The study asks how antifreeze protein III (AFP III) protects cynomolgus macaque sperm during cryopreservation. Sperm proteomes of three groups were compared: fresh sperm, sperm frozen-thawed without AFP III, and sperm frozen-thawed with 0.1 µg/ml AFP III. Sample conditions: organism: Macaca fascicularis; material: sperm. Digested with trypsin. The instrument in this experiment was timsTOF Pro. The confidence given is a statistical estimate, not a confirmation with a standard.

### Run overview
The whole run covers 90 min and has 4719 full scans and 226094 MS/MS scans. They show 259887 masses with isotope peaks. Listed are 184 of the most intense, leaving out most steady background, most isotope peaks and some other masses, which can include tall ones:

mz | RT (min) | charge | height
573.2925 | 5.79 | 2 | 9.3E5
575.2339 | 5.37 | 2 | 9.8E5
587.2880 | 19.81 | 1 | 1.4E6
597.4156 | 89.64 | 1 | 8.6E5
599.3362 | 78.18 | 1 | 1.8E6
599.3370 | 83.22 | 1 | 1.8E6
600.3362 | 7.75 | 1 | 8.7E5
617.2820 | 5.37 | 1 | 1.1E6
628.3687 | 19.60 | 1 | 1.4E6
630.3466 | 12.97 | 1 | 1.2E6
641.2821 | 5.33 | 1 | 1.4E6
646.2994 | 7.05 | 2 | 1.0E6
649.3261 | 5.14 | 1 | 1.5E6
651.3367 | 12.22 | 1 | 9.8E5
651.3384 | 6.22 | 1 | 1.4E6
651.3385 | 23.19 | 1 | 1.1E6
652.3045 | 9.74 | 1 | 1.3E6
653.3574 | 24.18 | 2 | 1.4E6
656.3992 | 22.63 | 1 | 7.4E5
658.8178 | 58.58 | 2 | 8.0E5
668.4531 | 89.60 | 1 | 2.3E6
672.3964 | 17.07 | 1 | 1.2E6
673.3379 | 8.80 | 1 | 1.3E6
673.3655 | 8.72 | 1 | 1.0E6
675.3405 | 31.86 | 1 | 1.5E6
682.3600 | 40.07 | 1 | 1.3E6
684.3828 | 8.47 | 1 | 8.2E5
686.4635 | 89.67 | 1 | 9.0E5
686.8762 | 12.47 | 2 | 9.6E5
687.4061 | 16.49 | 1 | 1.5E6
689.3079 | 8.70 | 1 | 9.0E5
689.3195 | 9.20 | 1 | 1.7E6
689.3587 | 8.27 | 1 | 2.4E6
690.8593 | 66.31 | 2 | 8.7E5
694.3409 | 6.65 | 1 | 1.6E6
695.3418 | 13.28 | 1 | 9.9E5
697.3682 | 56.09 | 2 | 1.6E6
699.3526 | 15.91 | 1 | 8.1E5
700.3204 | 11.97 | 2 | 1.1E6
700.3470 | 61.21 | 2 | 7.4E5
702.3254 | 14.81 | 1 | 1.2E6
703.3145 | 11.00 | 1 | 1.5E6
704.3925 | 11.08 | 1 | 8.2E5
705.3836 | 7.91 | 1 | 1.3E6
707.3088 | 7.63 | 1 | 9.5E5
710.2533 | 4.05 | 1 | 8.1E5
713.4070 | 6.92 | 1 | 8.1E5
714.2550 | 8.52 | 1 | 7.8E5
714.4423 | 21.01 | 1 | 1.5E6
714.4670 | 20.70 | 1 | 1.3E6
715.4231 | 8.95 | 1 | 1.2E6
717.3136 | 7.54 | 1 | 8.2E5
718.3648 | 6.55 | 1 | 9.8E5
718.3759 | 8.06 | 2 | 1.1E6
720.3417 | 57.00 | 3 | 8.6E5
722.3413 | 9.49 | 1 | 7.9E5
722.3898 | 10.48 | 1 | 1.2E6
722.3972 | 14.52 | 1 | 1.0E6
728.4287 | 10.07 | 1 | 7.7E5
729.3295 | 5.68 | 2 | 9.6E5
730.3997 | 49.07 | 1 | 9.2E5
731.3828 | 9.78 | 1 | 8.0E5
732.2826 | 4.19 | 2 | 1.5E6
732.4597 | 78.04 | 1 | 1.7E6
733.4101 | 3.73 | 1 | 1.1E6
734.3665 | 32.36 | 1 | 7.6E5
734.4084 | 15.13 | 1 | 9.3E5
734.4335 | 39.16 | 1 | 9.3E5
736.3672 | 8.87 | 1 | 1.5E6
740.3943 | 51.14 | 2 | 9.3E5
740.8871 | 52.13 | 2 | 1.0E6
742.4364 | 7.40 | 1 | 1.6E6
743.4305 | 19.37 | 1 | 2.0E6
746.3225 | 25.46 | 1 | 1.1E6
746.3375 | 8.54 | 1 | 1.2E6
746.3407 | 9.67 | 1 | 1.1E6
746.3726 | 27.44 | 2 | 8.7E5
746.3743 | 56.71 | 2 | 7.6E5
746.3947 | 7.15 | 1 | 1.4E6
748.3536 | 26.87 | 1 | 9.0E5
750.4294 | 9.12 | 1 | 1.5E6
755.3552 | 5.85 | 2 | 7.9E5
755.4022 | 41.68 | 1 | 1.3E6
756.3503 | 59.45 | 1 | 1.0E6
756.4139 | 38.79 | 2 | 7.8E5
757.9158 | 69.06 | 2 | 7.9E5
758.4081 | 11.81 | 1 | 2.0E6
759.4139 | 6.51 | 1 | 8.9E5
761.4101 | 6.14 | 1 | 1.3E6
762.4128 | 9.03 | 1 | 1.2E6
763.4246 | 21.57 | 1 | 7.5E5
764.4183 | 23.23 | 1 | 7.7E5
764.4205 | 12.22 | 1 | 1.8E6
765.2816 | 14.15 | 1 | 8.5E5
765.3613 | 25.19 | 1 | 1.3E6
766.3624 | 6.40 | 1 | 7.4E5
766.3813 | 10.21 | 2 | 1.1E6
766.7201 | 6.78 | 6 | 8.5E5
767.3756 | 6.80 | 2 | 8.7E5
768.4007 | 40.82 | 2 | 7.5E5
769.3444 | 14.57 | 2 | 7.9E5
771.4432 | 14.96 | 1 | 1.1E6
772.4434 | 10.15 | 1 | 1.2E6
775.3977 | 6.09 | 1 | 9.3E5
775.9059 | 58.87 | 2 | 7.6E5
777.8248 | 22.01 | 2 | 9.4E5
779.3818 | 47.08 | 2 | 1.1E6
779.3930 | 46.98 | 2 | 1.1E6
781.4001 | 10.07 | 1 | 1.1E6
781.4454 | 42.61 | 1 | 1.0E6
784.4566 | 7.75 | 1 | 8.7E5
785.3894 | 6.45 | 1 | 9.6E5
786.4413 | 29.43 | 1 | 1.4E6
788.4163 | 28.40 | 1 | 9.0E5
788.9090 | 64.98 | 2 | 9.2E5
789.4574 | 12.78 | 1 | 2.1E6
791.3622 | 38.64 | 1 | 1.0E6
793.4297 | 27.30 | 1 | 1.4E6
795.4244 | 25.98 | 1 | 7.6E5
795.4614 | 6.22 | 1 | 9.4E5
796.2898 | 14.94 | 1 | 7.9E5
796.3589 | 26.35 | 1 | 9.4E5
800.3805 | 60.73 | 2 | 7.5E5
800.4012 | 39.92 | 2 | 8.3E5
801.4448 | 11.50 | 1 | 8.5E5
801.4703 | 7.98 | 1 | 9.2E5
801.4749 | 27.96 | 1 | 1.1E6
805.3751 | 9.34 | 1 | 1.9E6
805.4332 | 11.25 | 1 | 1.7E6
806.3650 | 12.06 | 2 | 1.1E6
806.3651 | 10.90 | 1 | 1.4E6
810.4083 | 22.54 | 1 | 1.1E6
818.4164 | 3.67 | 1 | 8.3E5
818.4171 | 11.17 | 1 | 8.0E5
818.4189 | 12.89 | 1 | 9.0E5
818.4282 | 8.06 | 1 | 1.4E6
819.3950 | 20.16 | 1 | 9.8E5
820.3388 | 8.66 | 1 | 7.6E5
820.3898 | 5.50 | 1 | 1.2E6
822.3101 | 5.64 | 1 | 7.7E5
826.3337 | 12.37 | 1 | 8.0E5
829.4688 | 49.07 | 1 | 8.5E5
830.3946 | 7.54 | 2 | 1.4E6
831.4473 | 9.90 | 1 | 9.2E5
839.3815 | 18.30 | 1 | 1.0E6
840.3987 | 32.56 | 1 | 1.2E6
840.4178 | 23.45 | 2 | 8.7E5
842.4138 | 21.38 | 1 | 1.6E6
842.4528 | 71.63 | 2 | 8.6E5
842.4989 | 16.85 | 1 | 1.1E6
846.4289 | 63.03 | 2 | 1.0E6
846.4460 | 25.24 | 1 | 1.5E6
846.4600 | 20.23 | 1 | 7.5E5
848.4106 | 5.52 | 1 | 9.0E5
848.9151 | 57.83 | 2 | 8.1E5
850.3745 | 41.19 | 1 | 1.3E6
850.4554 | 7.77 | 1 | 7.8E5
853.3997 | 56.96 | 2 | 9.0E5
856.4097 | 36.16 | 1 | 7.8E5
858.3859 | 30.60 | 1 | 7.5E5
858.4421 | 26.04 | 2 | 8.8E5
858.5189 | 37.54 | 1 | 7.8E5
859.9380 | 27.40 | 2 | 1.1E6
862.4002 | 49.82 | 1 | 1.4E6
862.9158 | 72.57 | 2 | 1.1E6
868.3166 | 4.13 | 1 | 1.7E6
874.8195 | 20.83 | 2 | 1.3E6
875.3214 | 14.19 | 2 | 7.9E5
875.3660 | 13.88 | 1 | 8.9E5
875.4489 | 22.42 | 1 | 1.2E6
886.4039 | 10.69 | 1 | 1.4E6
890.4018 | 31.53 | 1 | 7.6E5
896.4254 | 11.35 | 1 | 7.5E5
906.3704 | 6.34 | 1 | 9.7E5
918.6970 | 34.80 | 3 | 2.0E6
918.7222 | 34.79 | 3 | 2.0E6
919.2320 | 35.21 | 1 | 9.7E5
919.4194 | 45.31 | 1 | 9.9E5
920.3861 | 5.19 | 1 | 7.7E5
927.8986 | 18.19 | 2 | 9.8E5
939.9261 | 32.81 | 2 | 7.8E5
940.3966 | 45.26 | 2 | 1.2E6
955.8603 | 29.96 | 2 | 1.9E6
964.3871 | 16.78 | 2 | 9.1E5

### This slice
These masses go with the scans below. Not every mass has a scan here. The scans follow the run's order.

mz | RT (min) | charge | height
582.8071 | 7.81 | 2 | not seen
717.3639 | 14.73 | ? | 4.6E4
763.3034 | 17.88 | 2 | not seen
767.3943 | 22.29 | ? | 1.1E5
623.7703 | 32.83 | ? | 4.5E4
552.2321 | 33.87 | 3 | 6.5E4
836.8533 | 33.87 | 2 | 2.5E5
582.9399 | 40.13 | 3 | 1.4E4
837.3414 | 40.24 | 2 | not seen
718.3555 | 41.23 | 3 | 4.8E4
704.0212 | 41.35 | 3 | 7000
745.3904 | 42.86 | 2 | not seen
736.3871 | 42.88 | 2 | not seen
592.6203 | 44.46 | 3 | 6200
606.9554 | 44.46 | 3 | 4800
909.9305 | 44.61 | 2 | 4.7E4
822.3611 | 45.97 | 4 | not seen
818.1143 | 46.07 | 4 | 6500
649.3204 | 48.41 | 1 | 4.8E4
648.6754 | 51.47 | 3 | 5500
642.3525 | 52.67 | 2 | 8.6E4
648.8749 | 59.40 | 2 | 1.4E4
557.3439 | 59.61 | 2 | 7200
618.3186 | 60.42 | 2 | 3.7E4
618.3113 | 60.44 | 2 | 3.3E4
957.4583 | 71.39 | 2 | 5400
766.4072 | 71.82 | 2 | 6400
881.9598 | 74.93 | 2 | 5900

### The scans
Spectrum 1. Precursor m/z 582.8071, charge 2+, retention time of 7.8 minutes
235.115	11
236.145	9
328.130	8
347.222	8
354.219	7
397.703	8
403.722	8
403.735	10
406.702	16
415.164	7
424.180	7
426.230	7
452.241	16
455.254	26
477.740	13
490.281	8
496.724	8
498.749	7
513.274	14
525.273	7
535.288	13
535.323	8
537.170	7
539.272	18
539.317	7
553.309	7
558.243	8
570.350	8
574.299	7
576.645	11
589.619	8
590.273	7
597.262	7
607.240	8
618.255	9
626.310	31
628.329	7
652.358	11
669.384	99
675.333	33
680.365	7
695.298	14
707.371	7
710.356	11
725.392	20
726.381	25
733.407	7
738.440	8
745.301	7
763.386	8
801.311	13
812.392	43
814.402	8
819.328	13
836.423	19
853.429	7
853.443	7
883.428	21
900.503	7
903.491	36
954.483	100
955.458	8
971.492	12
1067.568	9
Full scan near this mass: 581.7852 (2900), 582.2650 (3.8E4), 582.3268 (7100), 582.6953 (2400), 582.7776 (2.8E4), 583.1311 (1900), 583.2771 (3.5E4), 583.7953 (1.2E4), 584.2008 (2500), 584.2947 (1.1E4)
Leading candidate: PIAAHYGGPGPK
Probability: 99%
Peak identities:
y_10: 954.48
y_8: 812.39
y_7: 675.33
y_5: 455.25
y_9: 883.43
y_8^2: 406.70
y_10^2: 477.74
b_7: 710.36
y_11: 1067.57
b_5: 490.28
precursor-NH3^2: 574.30

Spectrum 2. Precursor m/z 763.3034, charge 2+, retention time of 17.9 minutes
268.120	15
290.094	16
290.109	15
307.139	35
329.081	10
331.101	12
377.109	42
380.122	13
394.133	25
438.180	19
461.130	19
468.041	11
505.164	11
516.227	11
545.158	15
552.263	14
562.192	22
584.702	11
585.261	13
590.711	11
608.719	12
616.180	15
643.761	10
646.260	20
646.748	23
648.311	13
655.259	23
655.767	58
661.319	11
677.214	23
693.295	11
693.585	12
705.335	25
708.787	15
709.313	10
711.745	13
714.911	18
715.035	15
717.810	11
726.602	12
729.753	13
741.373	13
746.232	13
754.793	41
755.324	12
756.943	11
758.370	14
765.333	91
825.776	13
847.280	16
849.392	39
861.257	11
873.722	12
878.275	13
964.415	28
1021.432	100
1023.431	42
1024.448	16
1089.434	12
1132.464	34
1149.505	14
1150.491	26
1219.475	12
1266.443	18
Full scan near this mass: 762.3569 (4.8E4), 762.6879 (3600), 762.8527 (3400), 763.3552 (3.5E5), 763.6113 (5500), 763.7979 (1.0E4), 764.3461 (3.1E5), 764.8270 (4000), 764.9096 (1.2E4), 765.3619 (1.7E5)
Leading candidate: DTC(+57.02)QGDSGGPLMC(+57.02)K
Probability: 99%
Peak identities:
y_10: 1021.43
b_3: 377.11
precursor-NH3^2: 754.79
y_8: 849.39
y_2: 307.14
y_11-NH3: 1132.46
y_9: 964.42
y_6: 705.34
y_12-NH3^2: 646.75
b_6: 677.21
y_12^2: 655.26
b_5: 562.19
y_12-H2O^2: 646.26
y_3: 438.18
y_2-NH3: 290.11
b_5-NH3: 545.16
y_11: 1149.51
b_9: 878.28
b_7-H2O: 746.23
y_5: 648.31
b_12: 1219.48
b_4: 505.16
b_9-NH3: 861.26

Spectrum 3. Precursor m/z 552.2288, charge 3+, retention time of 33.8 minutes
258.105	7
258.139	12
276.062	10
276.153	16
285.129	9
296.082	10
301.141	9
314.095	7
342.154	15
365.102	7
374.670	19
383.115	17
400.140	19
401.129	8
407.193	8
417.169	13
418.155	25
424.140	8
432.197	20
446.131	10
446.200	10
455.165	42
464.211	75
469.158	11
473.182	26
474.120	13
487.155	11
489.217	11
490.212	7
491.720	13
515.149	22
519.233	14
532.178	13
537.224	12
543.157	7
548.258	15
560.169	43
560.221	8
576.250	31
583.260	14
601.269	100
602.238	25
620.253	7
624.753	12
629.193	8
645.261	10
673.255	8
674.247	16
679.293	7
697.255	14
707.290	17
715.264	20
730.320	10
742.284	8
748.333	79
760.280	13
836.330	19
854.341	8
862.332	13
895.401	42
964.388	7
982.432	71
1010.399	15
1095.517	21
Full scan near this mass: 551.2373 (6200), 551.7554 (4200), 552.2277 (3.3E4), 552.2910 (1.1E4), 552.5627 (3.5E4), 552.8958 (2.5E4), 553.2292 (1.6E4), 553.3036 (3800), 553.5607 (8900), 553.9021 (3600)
Leading candidate: NT(-18.01)SDC(+57.02)ISFFHGMEK
Probability: 40%
Runners-up: NTS(-18.01)DC(+57.02)ISFFHGMEK (confidence 25%); NTSD(-18.01)C(+57.02)ISFFHGMEK (confidence 25%)
The doubt is over which residue is modified.
Peak identities for the leading candidate:
y_5: 601.27
y_6: 748.33
y_4: 464.21
y_8: 982.43
b_5: 560.17
internal HGME: 455.17
y_7: 895.40
y_9: 1095.52
internal FFH: 432.20
y_6^2: 374.67
b_4: 400.14
b_4-NH3: 383.12
y_2: 276.15
y_9^2: 548.26
internal FHG: 342.15
y_5-H2O: 583.26
a_5: 532.18
y_8^2: 491.72
b_7: 760.28
y_2-H2O: 258.14
b_11^2: 624.75
internal FFHG: 489.22
y_6-H2O: 730.32
internal DC(+57.02): 276.06
y_4-H2O: 446.20
internal T(-18.01)SDC(+57.02): 446.13
a_6: 645.26
y_5^2: 301.14
internal FH: 285.13
y_3: 407.19
b_6: 673.26
b_7-H2O: 742.28

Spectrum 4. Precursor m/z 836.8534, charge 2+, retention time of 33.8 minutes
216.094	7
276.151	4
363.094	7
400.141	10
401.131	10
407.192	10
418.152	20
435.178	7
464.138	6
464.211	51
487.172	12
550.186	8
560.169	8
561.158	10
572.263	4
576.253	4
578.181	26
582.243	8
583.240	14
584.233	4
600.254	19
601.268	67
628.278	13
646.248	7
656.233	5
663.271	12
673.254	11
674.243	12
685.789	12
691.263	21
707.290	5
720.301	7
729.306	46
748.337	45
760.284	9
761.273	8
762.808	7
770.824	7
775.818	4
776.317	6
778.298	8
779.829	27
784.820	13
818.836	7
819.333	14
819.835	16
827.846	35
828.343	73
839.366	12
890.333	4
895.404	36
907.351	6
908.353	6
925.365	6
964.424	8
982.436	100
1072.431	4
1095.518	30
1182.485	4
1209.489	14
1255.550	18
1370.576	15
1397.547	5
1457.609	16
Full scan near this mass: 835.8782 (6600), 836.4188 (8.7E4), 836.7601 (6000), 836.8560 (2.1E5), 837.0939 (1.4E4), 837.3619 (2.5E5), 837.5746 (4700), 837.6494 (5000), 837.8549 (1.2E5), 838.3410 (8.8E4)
Leading candidate: NTSDC(+57.02)ISFFHGMEK
Probability: 99%
Peak identities:
y_8: 982.44
precursor-NH3^2: 828.34
y_5: 601.27
y_4: 464.21
y_12^2: 729.31
y_6: 748.34
y_7: 895.40
precursor-H2O^2: 827.85
y_9: 1095.52
y_13^2: 779.83
b_5: 578.18
b_6: 691.26
b_4: 418.15
y_10: 1255.55
y_12: 1457.61
y_11: 1370.58
b_10: 1209.49
y_10^2: 628.28
b_6-NH3: 674.24
a_6: 663.27
y_11^2: 685.79
b_6-H2O: 673.25
y_3: 407.19
b_4-NH3: 401.13
b_4-H2O: 400.14
b_5-NH3: 561.16
b_7-H2O: 760.28
a_5: 550.19
b_5-H2O: 560.17
y_8-H2O: 964.42
b_7: 778.30
b_7-NH3: 761.27
y_13-H2O^2: 770.82
b_2: 216.09
internal SDC(+57.02): 363.09
y_12-H2O^2: 720.30
internal TSDC(+57.02): 464.14
b_8-H2O 13C: 908.35
b_8: 925.37
b_8-H2O: 907.35
b_12: 1397.55
b_9: 1072.43
y_2: 276.15

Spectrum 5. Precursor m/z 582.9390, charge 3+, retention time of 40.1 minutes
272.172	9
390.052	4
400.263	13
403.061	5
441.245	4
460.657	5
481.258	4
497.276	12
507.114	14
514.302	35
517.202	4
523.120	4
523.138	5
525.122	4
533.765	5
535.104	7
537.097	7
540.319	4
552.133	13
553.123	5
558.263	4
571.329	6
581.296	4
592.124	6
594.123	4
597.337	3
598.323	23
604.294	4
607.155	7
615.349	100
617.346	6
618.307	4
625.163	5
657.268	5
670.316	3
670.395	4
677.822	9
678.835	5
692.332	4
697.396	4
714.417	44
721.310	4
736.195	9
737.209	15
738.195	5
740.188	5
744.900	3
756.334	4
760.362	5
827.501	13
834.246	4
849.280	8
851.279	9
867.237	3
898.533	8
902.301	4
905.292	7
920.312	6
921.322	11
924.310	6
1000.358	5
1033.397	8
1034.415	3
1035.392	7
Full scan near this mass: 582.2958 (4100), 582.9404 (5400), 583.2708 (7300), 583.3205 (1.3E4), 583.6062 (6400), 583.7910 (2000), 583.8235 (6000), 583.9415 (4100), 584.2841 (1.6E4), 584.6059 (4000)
Leading candidate: DMADTPC(+57.02)ELAKRDPK
Probability: 60%
Peak identities:
y_6: 714.42
y_10-H2O^2: 598.32
y_7: 827.50
y_4-H2O: 497.28
b_9: 1033.40
b_8: 920.31
y_6-NH3: 697.40
b_8-H2O: 902.30

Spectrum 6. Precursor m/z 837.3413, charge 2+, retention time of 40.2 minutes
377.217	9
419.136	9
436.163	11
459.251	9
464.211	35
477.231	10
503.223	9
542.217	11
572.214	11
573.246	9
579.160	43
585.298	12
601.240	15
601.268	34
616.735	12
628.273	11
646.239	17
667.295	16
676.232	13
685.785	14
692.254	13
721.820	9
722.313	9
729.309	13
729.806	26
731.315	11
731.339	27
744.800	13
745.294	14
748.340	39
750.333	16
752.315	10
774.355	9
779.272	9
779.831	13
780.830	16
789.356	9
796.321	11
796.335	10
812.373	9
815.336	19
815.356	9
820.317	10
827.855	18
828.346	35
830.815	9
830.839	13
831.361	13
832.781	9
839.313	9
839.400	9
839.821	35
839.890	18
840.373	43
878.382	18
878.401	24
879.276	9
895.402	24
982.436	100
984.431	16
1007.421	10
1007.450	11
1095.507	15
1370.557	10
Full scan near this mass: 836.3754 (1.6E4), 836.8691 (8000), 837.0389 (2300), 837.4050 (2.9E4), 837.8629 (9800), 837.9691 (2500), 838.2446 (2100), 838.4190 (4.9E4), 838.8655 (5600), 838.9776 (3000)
Relative to scan 4, this peptide measures about 0.98 Da heavier. Recurring here: scan 4's y_7, y_8, y_9, y_10^2, y_11, y_11^2, y_12^2 and y_13^2. Moved by the same mass: that scan's b_4 to 419.14, b_5 to 579.16, b_6 to 692.25, b_7 to 779.27.
Leading candidate: N(+0.98)TSDC(+57.02)ISFFHGMEK
Probability: 99%
Peak identities:
y_8: 982.44
b_5: 579.16
y_6: 748.34
y_4: 464.21
precursor-H2O^2: 828.35
y_5: 601.27
y_7: 895.40
y_7-NH3: 878.38
y_9: 1095.51
y_11^2: 685.79
y_12^2: 729.31
y_13^2: 779.83
b_6: 692.25
y_10^2: 628.27
y_6-NH3: 731.32
y_11: 1370.56
b_7: 779.27
b_4: 419.14

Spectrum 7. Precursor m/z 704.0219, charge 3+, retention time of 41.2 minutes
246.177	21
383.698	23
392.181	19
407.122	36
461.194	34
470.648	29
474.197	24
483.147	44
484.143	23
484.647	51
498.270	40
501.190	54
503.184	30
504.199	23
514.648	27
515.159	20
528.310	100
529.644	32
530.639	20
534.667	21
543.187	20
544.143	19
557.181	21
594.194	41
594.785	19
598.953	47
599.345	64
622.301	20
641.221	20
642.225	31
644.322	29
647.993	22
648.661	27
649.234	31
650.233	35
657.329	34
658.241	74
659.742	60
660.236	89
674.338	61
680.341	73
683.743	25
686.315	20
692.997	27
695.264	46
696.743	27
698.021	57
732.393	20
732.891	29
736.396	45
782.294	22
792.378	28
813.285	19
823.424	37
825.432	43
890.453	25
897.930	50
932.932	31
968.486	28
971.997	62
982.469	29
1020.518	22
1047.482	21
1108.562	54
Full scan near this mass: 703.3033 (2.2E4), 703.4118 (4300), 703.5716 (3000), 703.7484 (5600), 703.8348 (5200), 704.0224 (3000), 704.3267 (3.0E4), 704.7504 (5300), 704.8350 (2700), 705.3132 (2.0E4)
Leading candidate: APYEWKNLDGISHAPNAVK
Probability: 99%
Peak identities:
y_5: 528.31
y_18^3: 680.34
y_6: 599.35
precursor-H2O^3: 698.02
y_11: 1108.56
y_7: 736.40
y_15^2: 825.43
y_8: 823.42
b_4: 461.19
b_17^2: 932.93
y_14^2 13C: 732.89
b_18^2: 982.47
b_11^2: 644.32
y_17^3: 647.99
y_2: 246.18
y_14^2: 732.39

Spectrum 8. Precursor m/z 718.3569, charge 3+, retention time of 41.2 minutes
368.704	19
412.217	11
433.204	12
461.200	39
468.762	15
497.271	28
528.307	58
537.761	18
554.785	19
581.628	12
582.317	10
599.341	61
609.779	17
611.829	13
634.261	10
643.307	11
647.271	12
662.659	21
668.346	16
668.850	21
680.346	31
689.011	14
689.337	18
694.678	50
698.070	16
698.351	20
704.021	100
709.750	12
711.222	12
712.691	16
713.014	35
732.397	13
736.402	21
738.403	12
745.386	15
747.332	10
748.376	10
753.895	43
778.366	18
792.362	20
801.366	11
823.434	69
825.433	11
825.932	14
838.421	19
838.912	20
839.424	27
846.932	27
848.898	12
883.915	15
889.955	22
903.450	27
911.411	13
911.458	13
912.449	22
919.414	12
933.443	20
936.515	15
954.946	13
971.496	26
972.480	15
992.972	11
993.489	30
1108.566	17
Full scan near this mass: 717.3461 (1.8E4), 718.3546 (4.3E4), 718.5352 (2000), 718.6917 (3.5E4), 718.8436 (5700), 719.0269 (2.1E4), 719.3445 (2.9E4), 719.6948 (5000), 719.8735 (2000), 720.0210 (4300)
Relative to scan 7, the neutral mass is about 43.01 Da heavier. Recurring here: scan 7's b_4, y_5, y_6, y_7, y_8 and y_11. Shifted by that mass, divided by the ion's charge: scan 7's y_14^2 to 753.90, y_15^2 to 846.93, y_18^3 to 694.68.
Leading candidate: APYEWK(+43.01)NLDGISHAPNAVK
Probability: 90%
Peak identities:
y_8: 823.43
y_6: 599.34
y_5: 528.31
y_18^3: 694.68
y_14^2: 753.90
b_4: 461.20
y_10^2: 497.27
y_15^2: 846.93
y_7: 736.40
y_13^2 13C: 668.85
y_15-NH3^2: 838.42
y_11^2: 554.79
y_7^2: 368.70
y_11: 1108.57
y_13^2: 668.35
precursor-NH3^3: 712.69
y_9^2: 468.76
y_14-NH3^2: 745.39
y_9: 936.52
y_16^2: 911.46
a_4: 433.20
b_5: 647.27
y_8^2: 412.22
y_17^2: 992.97
internal PYEWK(+43.01): 747.33
y_6-NH3: 582.32

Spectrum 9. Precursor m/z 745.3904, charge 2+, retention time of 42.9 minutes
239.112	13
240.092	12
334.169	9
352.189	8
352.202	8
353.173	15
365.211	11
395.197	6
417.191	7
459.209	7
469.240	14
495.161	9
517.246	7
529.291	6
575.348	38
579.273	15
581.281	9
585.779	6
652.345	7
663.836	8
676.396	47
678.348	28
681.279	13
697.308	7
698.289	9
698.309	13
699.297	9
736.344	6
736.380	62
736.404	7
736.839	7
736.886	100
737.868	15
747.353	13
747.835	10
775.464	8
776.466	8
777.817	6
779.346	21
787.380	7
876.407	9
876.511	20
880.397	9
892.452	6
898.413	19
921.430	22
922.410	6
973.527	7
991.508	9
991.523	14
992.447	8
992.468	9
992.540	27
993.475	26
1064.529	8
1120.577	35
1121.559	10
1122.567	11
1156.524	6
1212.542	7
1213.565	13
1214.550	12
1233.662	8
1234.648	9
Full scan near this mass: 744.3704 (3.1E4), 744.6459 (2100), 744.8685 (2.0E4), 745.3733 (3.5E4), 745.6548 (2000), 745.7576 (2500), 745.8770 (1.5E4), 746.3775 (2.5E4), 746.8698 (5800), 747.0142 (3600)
Leading candidate: QQLEDTVTPIFAK
Probability: 99%
Peak identities:
precursor-H2O^2 13C: 736.89
precursor-H2O^2: 736.38
y_6: 676.40
y_5: 575.35
y_10: 1120.58
y_8: 876.51
b_8-NH3: 898.41
b_2-H2O: 239.11
y_3: 365.21
b_6-NH3: 698.29
y_11: 1233.66
y_7: 775.46
b_6-H2O: 697.31
internal DTVT: 417.19
y_9-H2O: 973.53

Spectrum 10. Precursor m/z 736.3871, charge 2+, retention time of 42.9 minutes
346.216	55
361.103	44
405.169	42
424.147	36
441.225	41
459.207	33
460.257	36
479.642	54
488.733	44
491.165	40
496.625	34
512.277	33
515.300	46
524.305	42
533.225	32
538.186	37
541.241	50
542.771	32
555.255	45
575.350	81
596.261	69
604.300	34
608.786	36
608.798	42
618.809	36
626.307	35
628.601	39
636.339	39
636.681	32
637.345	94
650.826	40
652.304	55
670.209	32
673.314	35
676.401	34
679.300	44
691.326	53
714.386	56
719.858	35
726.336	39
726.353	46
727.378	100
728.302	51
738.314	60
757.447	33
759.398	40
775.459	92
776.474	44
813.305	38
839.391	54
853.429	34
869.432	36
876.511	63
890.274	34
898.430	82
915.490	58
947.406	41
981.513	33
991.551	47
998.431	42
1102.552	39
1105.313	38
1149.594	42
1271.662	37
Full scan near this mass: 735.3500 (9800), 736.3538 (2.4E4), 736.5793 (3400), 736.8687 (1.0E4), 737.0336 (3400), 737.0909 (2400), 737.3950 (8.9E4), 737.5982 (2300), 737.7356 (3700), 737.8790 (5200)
Leading candidate: QQLE(-18.01)DTVTPIFAK
Probability: 35%
Peak identities:
precursor-H2O^2: 727.38
y_7: 775.46
y_5: 575.35
b_5: 596.26
y_8: 876.51
y_9: 991.55
b_6-H2O: 679.30
y_10: 1102.55
y_6: 676.40
y_7-H2O: 757.45

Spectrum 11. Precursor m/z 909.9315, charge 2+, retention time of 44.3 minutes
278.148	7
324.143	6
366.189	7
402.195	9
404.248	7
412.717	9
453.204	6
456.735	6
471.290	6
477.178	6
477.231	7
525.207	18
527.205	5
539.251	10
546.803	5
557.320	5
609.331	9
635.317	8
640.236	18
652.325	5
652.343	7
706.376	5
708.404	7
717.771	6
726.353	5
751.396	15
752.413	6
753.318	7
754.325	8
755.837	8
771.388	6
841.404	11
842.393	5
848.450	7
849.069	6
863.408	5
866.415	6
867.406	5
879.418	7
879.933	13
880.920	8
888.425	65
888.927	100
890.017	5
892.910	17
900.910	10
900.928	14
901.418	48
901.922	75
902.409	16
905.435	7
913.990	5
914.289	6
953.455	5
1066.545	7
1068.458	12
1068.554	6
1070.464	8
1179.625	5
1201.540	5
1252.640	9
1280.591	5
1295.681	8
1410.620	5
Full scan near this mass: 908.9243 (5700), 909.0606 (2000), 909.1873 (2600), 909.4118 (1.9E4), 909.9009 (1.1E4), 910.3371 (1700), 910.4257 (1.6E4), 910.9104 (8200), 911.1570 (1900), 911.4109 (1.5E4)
Leading candidate: HTK(+43.01)EIVSDLIDSC(+57.02)MK
Probability: 80%
Peak identities:
precursor-NH3^2 13C: 901.92
precursor-NH3^2: 901.42
y_4: 525.21
y_5: 640.24
b_6: 751.40
precursor-H2O^2: 900.93
y_9: 1068.46
y_14^2: 841.40
b_4: 539.25
internal TK(+43.01)E: 402.20
b_5-NH3: 635.32
y_6: 753.32
b_5: 652.34
b_9: 1066.55
y_2: 278.15
b_8^2: 477.23
y_7: 866.42
y_11: 1280.59
b_10: 1179.63
b_8: 953.46

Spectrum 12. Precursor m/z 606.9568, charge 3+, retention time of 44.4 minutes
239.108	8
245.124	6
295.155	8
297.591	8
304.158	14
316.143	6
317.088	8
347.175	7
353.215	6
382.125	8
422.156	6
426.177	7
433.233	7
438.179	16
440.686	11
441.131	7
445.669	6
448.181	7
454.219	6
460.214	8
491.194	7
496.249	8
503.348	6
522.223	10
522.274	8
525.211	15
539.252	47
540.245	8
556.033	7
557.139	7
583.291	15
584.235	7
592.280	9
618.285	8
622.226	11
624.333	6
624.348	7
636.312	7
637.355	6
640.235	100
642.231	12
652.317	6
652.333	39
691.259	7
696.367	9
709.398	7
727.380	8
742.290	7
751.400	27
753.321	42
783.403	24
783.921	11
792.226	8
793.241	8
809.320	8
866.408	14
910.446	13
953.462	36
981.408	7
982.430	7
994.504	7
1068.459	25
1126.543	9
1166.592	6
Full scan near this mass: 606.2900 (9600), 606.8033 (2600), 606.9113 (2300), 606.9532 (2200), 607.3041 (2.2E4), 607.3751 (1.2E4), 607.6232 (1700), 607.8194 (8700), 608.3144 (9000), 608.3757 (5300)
Leading candidate: HTK(+43.01)EIVSDLIDSC(+57.02)MK
Probability: 85%
Peak identities:
y_5: 640.24
b_4: 539.25
y_6: 753.32
b_5: 652.33
b_8: 953.46
b_6: 751.40
y_9: 1068.46
y_3: 438.18
y_4: 525.21
y_7: 866.41
y_5-H2O: 622.23
b_4-NH3: 522.22
b_2: 239.11

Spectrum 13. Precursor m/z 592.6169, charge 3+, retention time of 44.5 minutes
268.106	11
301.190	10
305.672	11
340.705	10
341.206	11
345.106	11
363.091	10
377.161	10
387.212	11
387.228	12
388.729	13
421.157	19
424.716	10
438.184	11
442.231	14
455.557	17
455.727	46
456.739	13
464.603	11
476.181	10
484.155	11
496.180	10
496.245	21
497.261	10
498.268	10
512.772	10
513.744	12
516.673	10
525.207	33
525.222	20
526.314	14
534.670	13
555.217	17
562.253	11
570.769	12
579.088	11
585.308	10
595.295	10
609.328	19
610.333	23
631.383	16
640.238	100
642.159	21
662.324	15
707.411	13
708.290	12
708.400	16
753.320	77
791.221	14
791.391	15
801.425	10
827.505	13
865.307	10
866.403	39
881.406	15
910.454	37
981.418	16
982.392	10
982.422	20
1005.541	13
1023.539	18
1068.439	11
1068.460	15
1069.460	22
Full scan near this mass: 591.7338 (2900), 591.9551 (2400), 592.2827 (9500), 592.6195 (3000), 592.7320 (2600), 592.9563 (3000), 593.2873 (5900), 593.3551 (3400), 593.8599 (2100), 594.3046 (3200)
Against scan 12, this peptide measures about 43.02 Da lighter. The peaks in common include that scan's y_3, y_4, y_5, y_6, y_7 and y_9. Shifted by that mass: that scan's b_4 to 496.25, b_8 to 910.45.
Leading candidate: HTKEIVSDLIDSC(+57.02)MK
Probability: 99%
Peak identities:
y_5: 640.24
y_6: 753.32
b_8^2: 455.73
y_7: 866.40
b_8: 910.45
y_4: 525.21
b_4: 496.25
b_5: 609.33
y_3-NH3: 421.16
b_9: 1023.54
y_8: 981.42
b_6: 708.40
y_9: 1068.46
b_9-H2O: 1005.54
y_3: 438.18
internal DSC(+57.02): 363.09
y_6^2: 377.16

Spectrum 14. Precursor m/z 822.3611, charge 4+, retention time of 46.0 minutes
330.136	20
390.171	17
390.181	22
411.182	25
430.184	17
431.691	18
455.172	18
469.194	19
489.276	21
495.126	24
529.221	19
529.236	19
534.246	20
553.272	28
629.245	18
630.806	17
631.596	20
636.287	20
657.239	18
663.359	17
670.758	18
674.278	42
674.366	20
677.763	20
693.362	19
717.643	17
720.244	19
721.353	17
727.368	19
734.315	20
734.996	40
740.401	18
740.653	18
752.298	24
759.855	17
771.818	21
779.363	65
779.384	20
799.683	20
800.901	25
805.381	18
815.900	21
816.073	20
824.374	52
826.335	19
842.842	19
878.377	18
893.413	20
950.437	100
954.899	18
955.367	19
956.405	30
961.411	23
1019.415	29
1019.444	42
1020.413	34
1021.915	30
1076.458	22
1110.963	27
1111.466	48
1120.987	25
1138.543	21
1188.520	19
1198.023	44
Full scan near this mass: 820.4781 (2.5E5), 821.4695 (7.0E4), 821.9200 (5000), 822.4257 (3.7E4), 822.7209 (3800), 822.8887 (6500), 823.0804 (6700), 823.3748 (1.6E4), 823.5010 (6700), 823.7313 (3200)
Leading candidate: LHC(+57.02)NSAC(+57.02)LTNTIHC(+57.02)PEELSVGNPEGAFMK
Probability: 90%
Peak identities:
y_9: 950.44
b_19-NH3^2 13C: 1111.47
b_17^2: 1019.44
b_8: 956.41
y_5: 553.27
b_19-NH3^2: 1110.96
b_3: 411.18
y_7: 779.38
y_8: 893.41
b_21-H2O^2: 1188.52
b_9^2: 529.24
b_16^2: 954.90
b_18^3: 717.64

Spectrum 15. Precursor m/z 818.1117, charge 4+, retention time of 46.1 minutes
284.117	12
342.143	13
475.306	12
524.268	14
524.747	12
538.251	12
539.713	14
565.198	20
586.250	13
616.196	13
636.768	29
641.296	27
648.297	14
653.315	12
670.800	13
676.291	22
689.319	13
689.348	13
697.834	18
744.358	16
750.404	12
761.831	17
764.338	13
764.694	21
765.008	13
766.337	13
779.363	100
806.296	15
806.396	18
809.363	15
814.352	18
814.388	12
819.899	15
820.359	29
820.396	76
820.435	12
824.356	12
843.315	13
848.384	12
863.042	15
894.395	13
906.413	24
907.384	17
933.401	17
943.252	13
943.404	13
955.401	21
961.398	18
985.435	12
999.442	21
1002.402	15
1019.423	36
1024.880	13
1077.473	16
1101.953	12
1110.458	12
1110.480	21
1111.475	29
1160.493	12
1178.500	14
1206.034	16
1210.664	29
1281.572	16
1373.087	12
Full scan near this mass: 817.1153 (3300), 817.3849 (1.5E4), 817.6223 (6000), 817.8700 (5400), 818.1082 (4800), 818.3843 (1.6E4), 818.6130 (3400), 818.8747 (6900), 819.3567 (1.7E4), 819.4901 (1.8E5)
Leading candidate: LHC(+57.02)NSAC(+57.02)LTNTIHC(+57.02)PEELSVGN(-17.03)PEGAFMK
Probability: 40%
Peak identities:
y_7: 779.36
b_17^2: 1019.42
b_11^2: 636.77
y_18^2: 999.44
b_19-H2O^2: 1110.48
y_9: 933.40
b_13^2: 761.83
y_23^3: 863.04
b_7: 843.32
b_6^2: 342.14
b_10^2: 586.25
b_20-NH3^2: 1160.49
y_25^2: 1373.09

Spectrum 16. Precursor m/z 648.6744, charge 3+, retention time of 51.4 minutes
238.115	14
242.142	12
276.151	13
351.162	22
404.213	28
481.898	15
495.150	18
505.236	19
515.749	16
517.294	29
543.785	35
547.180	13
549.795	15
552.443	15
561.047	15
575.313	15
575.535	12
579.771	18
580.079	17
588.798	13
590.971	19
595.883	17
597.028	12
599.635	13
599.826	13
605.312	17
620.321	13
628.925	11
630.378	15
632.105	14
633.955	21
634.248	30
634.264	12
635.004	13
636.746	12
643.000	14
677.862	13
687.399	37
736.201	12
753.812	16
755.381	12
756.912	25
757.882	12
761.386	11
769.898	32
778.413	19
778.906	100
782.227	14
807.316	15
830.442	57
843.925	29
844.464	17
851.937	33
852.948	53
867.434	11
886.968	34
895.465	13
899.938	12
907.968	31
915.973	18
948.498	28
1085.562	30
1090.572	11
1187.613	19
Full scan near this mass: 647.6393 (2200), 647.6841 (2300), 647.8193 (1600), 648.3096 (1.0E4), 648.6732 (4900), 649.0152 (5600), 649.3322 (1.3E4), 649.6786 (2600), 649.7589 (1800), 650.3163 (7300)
Leading candidate: IQFGEK(+43.01)IHNFGLIQEK
Probability: 80%
Runners-up: (+43.01)-IQFGEKIHNFGLIQEK (confidence 5%)
The doubt is over which residue is modified.
Peak identities for the leading candidate:
y_6: 687.40
y_14^2: 851.94
y_13-NH3^2: 769.90
y_9: 1085.56
y_4: 517.29
y_3: 404.21
y_8: 948.50
y_13^2: 778.41
internal FGEK(+43.01): 505.24
y_15^2: 915.97
y_5: 630.38
precursor-NH3^3: 643.00
b_10-H2O^2: 620.32
y_10^2: 599.83
y_2: 276.15

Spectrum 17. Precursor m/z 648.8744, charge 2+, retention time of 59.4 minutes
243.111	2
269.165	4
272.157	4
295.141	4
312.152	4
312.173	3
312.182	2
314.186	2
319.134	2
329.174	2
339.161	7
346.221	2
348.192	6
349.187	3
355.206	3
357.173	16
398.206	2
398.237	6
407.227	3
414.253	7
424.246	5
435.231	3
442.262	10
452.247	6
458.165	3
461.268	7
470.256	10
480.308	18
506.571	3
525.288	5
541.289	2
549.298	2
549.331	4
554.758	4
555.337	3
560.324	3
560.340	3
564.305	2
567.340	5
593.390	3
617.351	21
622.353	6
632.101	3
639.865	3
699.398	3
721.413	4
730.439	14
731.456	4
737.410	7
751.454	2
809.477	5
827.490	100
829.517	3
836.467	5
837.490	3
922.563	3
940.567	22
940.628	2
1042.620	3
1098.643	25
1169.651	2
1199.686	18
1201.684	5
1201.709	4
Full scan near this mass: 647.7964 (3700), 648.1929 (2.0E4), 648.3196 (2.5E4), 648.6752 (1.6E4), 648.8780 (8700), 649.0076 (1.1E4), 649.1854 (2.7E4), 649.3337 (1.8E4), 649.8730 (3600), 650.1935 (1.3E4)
Leading candidate: PTGTLPLGVLSGGK
Probability: 99%
Peak identities:
y_9: 827.49
y_12: 1098.64
y_10: 940.57
y_7: 617.35
y_13: 1199.69
b_4: 357.17
y_8: 730.44
b_5: 470.26
a_5: 442.26
b_4-H2O: 339.16
y_5: 461.27
y_9^2: 414.25
b_8: 737.41
b_5-H2O: 452.25
y_9-H2O: 809.48
internal GTL: 272.16
y_6: 560.34
precursor-H2O^2: 639.87
y_10-H2O: 922.56
b_6-H2O: 549.30

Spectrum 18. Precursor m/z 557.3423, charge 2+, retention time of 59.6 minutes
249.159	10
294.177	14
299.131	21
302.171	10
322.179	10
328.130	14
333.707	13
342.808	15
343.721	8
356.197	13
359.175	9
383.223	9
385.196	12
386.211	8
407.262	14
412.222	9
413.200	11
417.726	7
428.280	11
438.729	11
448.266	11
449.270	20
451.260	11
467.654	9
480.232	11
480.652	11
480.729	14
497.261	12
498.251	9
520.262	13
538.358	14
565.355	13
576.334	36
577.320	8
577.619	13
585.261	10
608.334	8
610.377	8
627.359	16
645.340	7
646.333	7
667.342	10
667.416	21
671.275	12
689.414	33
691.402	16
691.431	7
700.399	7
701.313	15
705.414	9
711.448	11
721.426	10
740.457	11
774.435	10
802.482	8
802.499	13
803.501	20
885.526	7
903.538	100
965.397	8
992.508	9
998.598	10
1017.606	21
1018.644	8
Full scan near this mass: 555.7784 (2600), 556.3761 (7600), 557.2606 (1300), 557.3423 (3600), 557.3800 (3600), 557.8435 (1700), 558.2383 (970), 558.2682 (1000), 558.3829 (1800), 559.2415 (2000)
Leading candidate: PITLLQTSLK
Probability: 85%
Peak identities:
y_8: 903.54
y_5: 576.33
y_6: 689.41
b_3-H2O: 294.18
b_4-H2O: 407.26
b_5: 538.36
y_7: 802.50
y_4: 448.27
internal TSL: 302.17
y_8-H2O: 885.53

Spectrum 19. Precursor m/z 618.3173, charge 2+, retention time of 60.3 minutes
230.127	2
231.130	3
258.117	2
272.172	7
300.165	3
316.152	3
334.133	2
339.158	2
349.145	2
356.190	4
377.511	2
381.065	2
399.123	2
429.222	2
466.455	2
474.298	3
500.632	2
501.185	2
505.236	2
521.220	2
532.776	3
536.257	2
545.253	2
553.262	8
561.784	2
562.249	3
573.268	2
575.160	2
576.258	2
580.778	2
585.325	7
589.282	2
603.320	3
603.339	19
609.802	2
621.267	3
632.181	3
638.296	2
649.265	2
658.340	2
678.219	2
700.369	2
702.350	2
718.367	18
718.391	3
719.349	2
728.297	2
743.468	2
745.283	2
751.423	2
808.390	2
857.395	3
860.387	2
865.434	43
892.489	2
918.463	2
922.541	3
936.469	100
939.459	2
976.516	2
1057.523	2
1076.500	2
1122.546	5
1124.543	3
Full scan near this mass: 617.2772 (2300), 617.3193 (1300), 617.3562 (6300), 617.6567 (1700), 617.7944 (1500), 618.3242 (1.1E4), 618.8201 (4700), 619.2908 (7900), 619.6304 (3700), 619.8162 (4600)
Leading candidate: IWAFDEVISR
Probability: 99%
Peak identities:
y_8: 936.47
y_7: 865.43
y_5: 603.34
y_6: 718.37
y_9-NH3^2: 553.26
y_5-H2O: 585.33
a_2: 272.17
y_9: 1122.55
y_4: 474.30
b_2: 300.17
y_8-H2O: 918.46
precursor-NH3^2: 609.80

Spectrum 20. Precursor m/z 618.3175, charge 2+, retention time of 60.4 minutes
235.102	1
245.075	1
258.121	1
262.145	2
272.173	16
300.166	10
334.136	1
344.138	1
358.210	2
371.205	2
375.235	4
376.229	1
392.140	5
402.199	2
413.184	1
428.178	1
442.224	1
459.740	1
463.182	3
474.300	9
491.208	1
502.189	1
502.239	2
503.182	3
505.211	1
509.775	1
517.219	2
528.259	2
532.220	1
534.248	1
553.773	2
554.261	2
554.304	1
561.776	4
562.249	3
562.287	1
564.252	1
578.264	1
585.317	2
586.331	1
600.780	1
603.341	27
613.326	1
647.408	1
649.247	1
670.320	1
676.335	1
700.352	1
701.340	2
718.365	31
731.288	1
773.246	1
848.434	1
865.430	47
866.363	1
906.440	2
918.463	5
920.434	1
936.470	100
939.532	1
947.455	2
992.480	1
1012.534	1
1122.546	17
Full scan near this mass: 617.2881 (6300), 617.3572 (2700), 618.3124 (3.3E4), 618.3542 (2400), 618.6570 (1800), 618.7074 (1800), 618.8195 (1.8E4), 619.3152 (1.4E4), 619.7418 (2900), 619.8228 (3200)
The same precursor as scan 19 and at about the same time. Recurring here: that scan's b_2, y_4, y_5, y_6, y_7, y_8 and y_9.
Leading candidate: IWAFDEVISR
Probability: 99%
Peak identities:
y_8: 936.47
y_7: 865.43
y_6: 718.37
y_5: 603.34
y_9: 1122.55
a_2: 272.17
b_2: 300.17
y_4: 474.30
internal FDE: 392.14
y_8-H2O: 918.46
y_9^2: 561.78
y_3: 375.24
y_2: 262.15
b_3: 371.21
y_6-NH3: 701.34
y_3-NH3: 358.21
y_6-H2O: 700.35
internal FDEV: 491.21
internal AFD: 334.14
internal DE: 245.08
internal WA: 258.12

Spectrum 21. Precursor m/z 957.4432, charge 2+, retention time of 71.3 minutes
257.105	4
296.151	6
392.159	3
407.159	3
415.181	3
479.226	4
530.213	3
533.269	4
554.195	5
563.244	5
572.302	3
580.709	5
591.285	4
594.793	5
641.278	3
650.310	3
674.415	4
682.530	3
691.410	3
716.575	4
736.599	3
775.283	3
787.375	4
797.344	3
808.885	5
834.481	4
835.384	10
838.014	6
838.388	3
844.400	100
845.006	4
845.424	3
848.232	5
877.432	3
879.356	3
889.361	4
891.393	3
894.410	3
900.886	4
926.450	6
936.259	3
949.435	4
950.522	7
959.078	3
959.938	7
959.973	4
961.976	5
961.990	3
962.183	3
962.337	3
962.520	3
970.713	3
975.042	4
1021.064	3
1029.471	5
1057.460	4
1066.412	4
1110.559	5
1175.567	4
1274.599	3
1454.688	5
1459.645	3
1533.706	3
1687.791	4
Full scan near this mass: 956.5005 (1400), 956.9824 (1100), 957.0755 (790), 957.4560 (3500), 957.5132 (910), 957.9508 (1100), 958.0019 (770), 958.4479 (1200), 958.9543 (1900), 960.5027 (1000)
Leading candidate: unidentified

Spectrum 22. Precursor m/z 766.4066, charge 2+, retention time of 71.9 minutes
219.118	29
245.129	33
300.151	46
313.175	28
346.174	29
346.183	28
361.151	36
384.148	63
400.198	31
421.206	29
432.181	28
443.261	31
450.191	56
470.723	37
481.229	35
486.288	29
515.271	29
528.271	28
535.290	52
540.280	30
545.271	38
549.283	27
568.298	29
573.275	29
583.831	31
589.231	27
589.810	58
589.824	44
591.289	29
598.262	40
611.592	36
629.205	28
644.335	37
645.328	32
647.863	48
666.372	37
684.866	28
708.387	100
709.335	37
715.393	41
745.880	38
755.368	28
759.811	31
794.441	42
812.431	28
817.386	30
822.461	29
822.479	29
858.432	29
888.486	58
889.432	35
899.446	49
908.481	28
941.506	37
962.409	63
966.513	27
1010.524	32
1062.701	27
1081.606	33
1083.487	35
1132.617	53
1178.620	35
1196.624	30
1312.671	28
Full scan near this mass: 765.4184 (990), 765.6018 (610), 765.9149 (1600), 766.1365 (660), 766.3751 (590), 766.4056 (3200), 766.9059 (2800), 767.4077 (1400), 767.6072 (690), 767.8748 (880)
Leading candidate: MIVTGAAPASPTVLGF
Probability: 80%
Peak identities:
y_9: 888.49
b_10: 899.45
b_7: 644.34
y_10-H2O: 941.51
b_13-H2O: 1178.62
b_2: 245.13
b_13: 1196.62
b_9: 812.43

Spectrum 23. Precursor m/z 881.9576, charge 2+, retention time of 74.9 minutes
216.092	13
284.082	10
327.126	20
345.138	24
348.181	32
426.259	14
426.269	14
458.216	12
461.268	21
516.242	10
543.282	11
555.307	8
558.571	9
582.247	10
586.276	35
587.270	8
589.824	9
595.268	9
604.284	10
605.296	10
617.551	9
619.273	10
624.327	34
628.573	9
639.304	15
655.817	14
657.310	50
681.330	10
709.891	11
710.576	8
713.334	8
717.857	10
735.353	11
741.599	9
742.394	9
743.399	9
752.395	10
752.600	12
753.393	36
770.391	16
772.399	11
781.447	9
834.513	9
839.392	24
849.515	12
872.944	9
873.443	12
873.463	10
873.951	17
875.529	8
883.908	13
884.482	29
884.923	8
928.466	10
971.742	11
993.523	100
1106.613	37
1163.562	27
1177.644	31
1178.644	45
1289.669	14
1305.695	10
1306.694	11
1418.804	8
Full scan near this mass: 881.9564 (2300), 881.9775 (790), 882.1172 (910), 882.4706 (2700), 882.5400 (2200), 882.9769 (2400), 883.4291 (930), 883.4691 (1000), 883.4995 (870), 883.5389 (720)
Leading candidate: NTELQALLQQYLNSK
Probability: 99%
Peak identities:
y_8: 993.52
b_6: 657.31
y_10 13C: 1178.64
y_9: 1106.61
b_5: 586.28
y_5: 624.33
y_3: 348.18
y_10: 1177.64
b_3: 345.14
y_4: 461.27
b_3-H2O: 327.13
precursor-H2O^2 13C2: 873.95
b_7: 770.39
b_6-H2O: 639.30
internal LQAL: 426.27
b_2: 216.09
b_4: 458.22
precursor-H2O^2 13C: 873.44
y_6-NH3: 735.35
y_11 13C: 1306.69
y_12^2: 709.89
y_6: 752.40
precursor-NH3^2: 873.46
y_11: 1305.70
a_7: 742.39
precursor-H2O^2: 872.94
y_12: 1418.80

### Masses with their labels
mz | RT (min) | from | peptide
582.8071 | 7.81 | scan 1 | PIAAHYGGPGPK
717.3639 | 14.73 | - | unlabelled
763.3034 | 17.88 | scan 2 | DTC(+57.02)QGDSGGPLMC(+57.02)K
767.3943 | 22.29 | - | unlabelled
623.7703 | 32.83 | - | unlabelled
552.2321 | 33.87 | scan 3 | NT(-18.01)SDC(+57.02)ISFFHGMEK (site uncertain)
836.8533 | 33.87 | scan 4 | NTSDC(+57.02)ISFFHGMEK
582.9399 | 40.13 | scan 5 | DMADTPC(+57.02)ELAKRDPK (uncertain)
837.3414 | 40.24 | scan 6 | N(+0.98)TSDC(+57.02)ISFFHGMEK
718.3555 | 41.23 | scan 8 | APYEWK(+43.01)NLDGISHAPNAVK
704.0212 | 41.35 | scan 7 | APYEWKNLDGISHAPNAVK
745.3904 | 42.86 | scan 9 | QQLEDTVTPIFAK
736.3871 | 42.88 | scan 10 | QQLE(-18.01)DTVTPIFAK (only a guess)
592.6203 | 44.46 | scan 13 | HTKEIVSDLIDSC(+57.02)MK
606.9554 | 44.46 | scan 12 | HTK(+43.01)EIVSDLIDSC(+57.02)MK
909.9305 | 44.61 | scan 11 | HTK(+43.01)EIVSDLIDSC(+57.02)MK (uncertain)
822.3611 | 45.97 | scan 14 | LHC(+57.02)NSAC(+57.02)LTNTIHC(+57.02)PEELSVGNPEGAFMK
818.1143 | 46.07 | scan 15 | LHC(+57.02)NSAC(+57.02)LTNTIHC(+57.02)PEELSVGN(-17.03)PEGAFMK (only a guess)
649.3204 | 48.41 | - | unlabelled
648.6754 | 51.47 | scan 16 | IQFGEK(+43.01)IHNFGLIQEK (site uncertain)
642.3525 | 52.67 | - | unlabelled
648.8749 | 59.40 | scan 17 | PTGTLPLGVLSGGK
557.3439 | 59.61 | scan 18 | PITLLQTSLK
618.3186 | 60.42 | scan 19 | IWAFDEVISR
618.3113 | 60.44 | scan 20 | IWAFDEVISR
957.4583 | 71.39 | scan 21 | unlabelled
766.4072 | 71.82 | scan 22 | MIVTGAAPASPTVLGF (uncertain)
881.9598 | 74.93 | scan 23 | NTELQALLQQYLNSK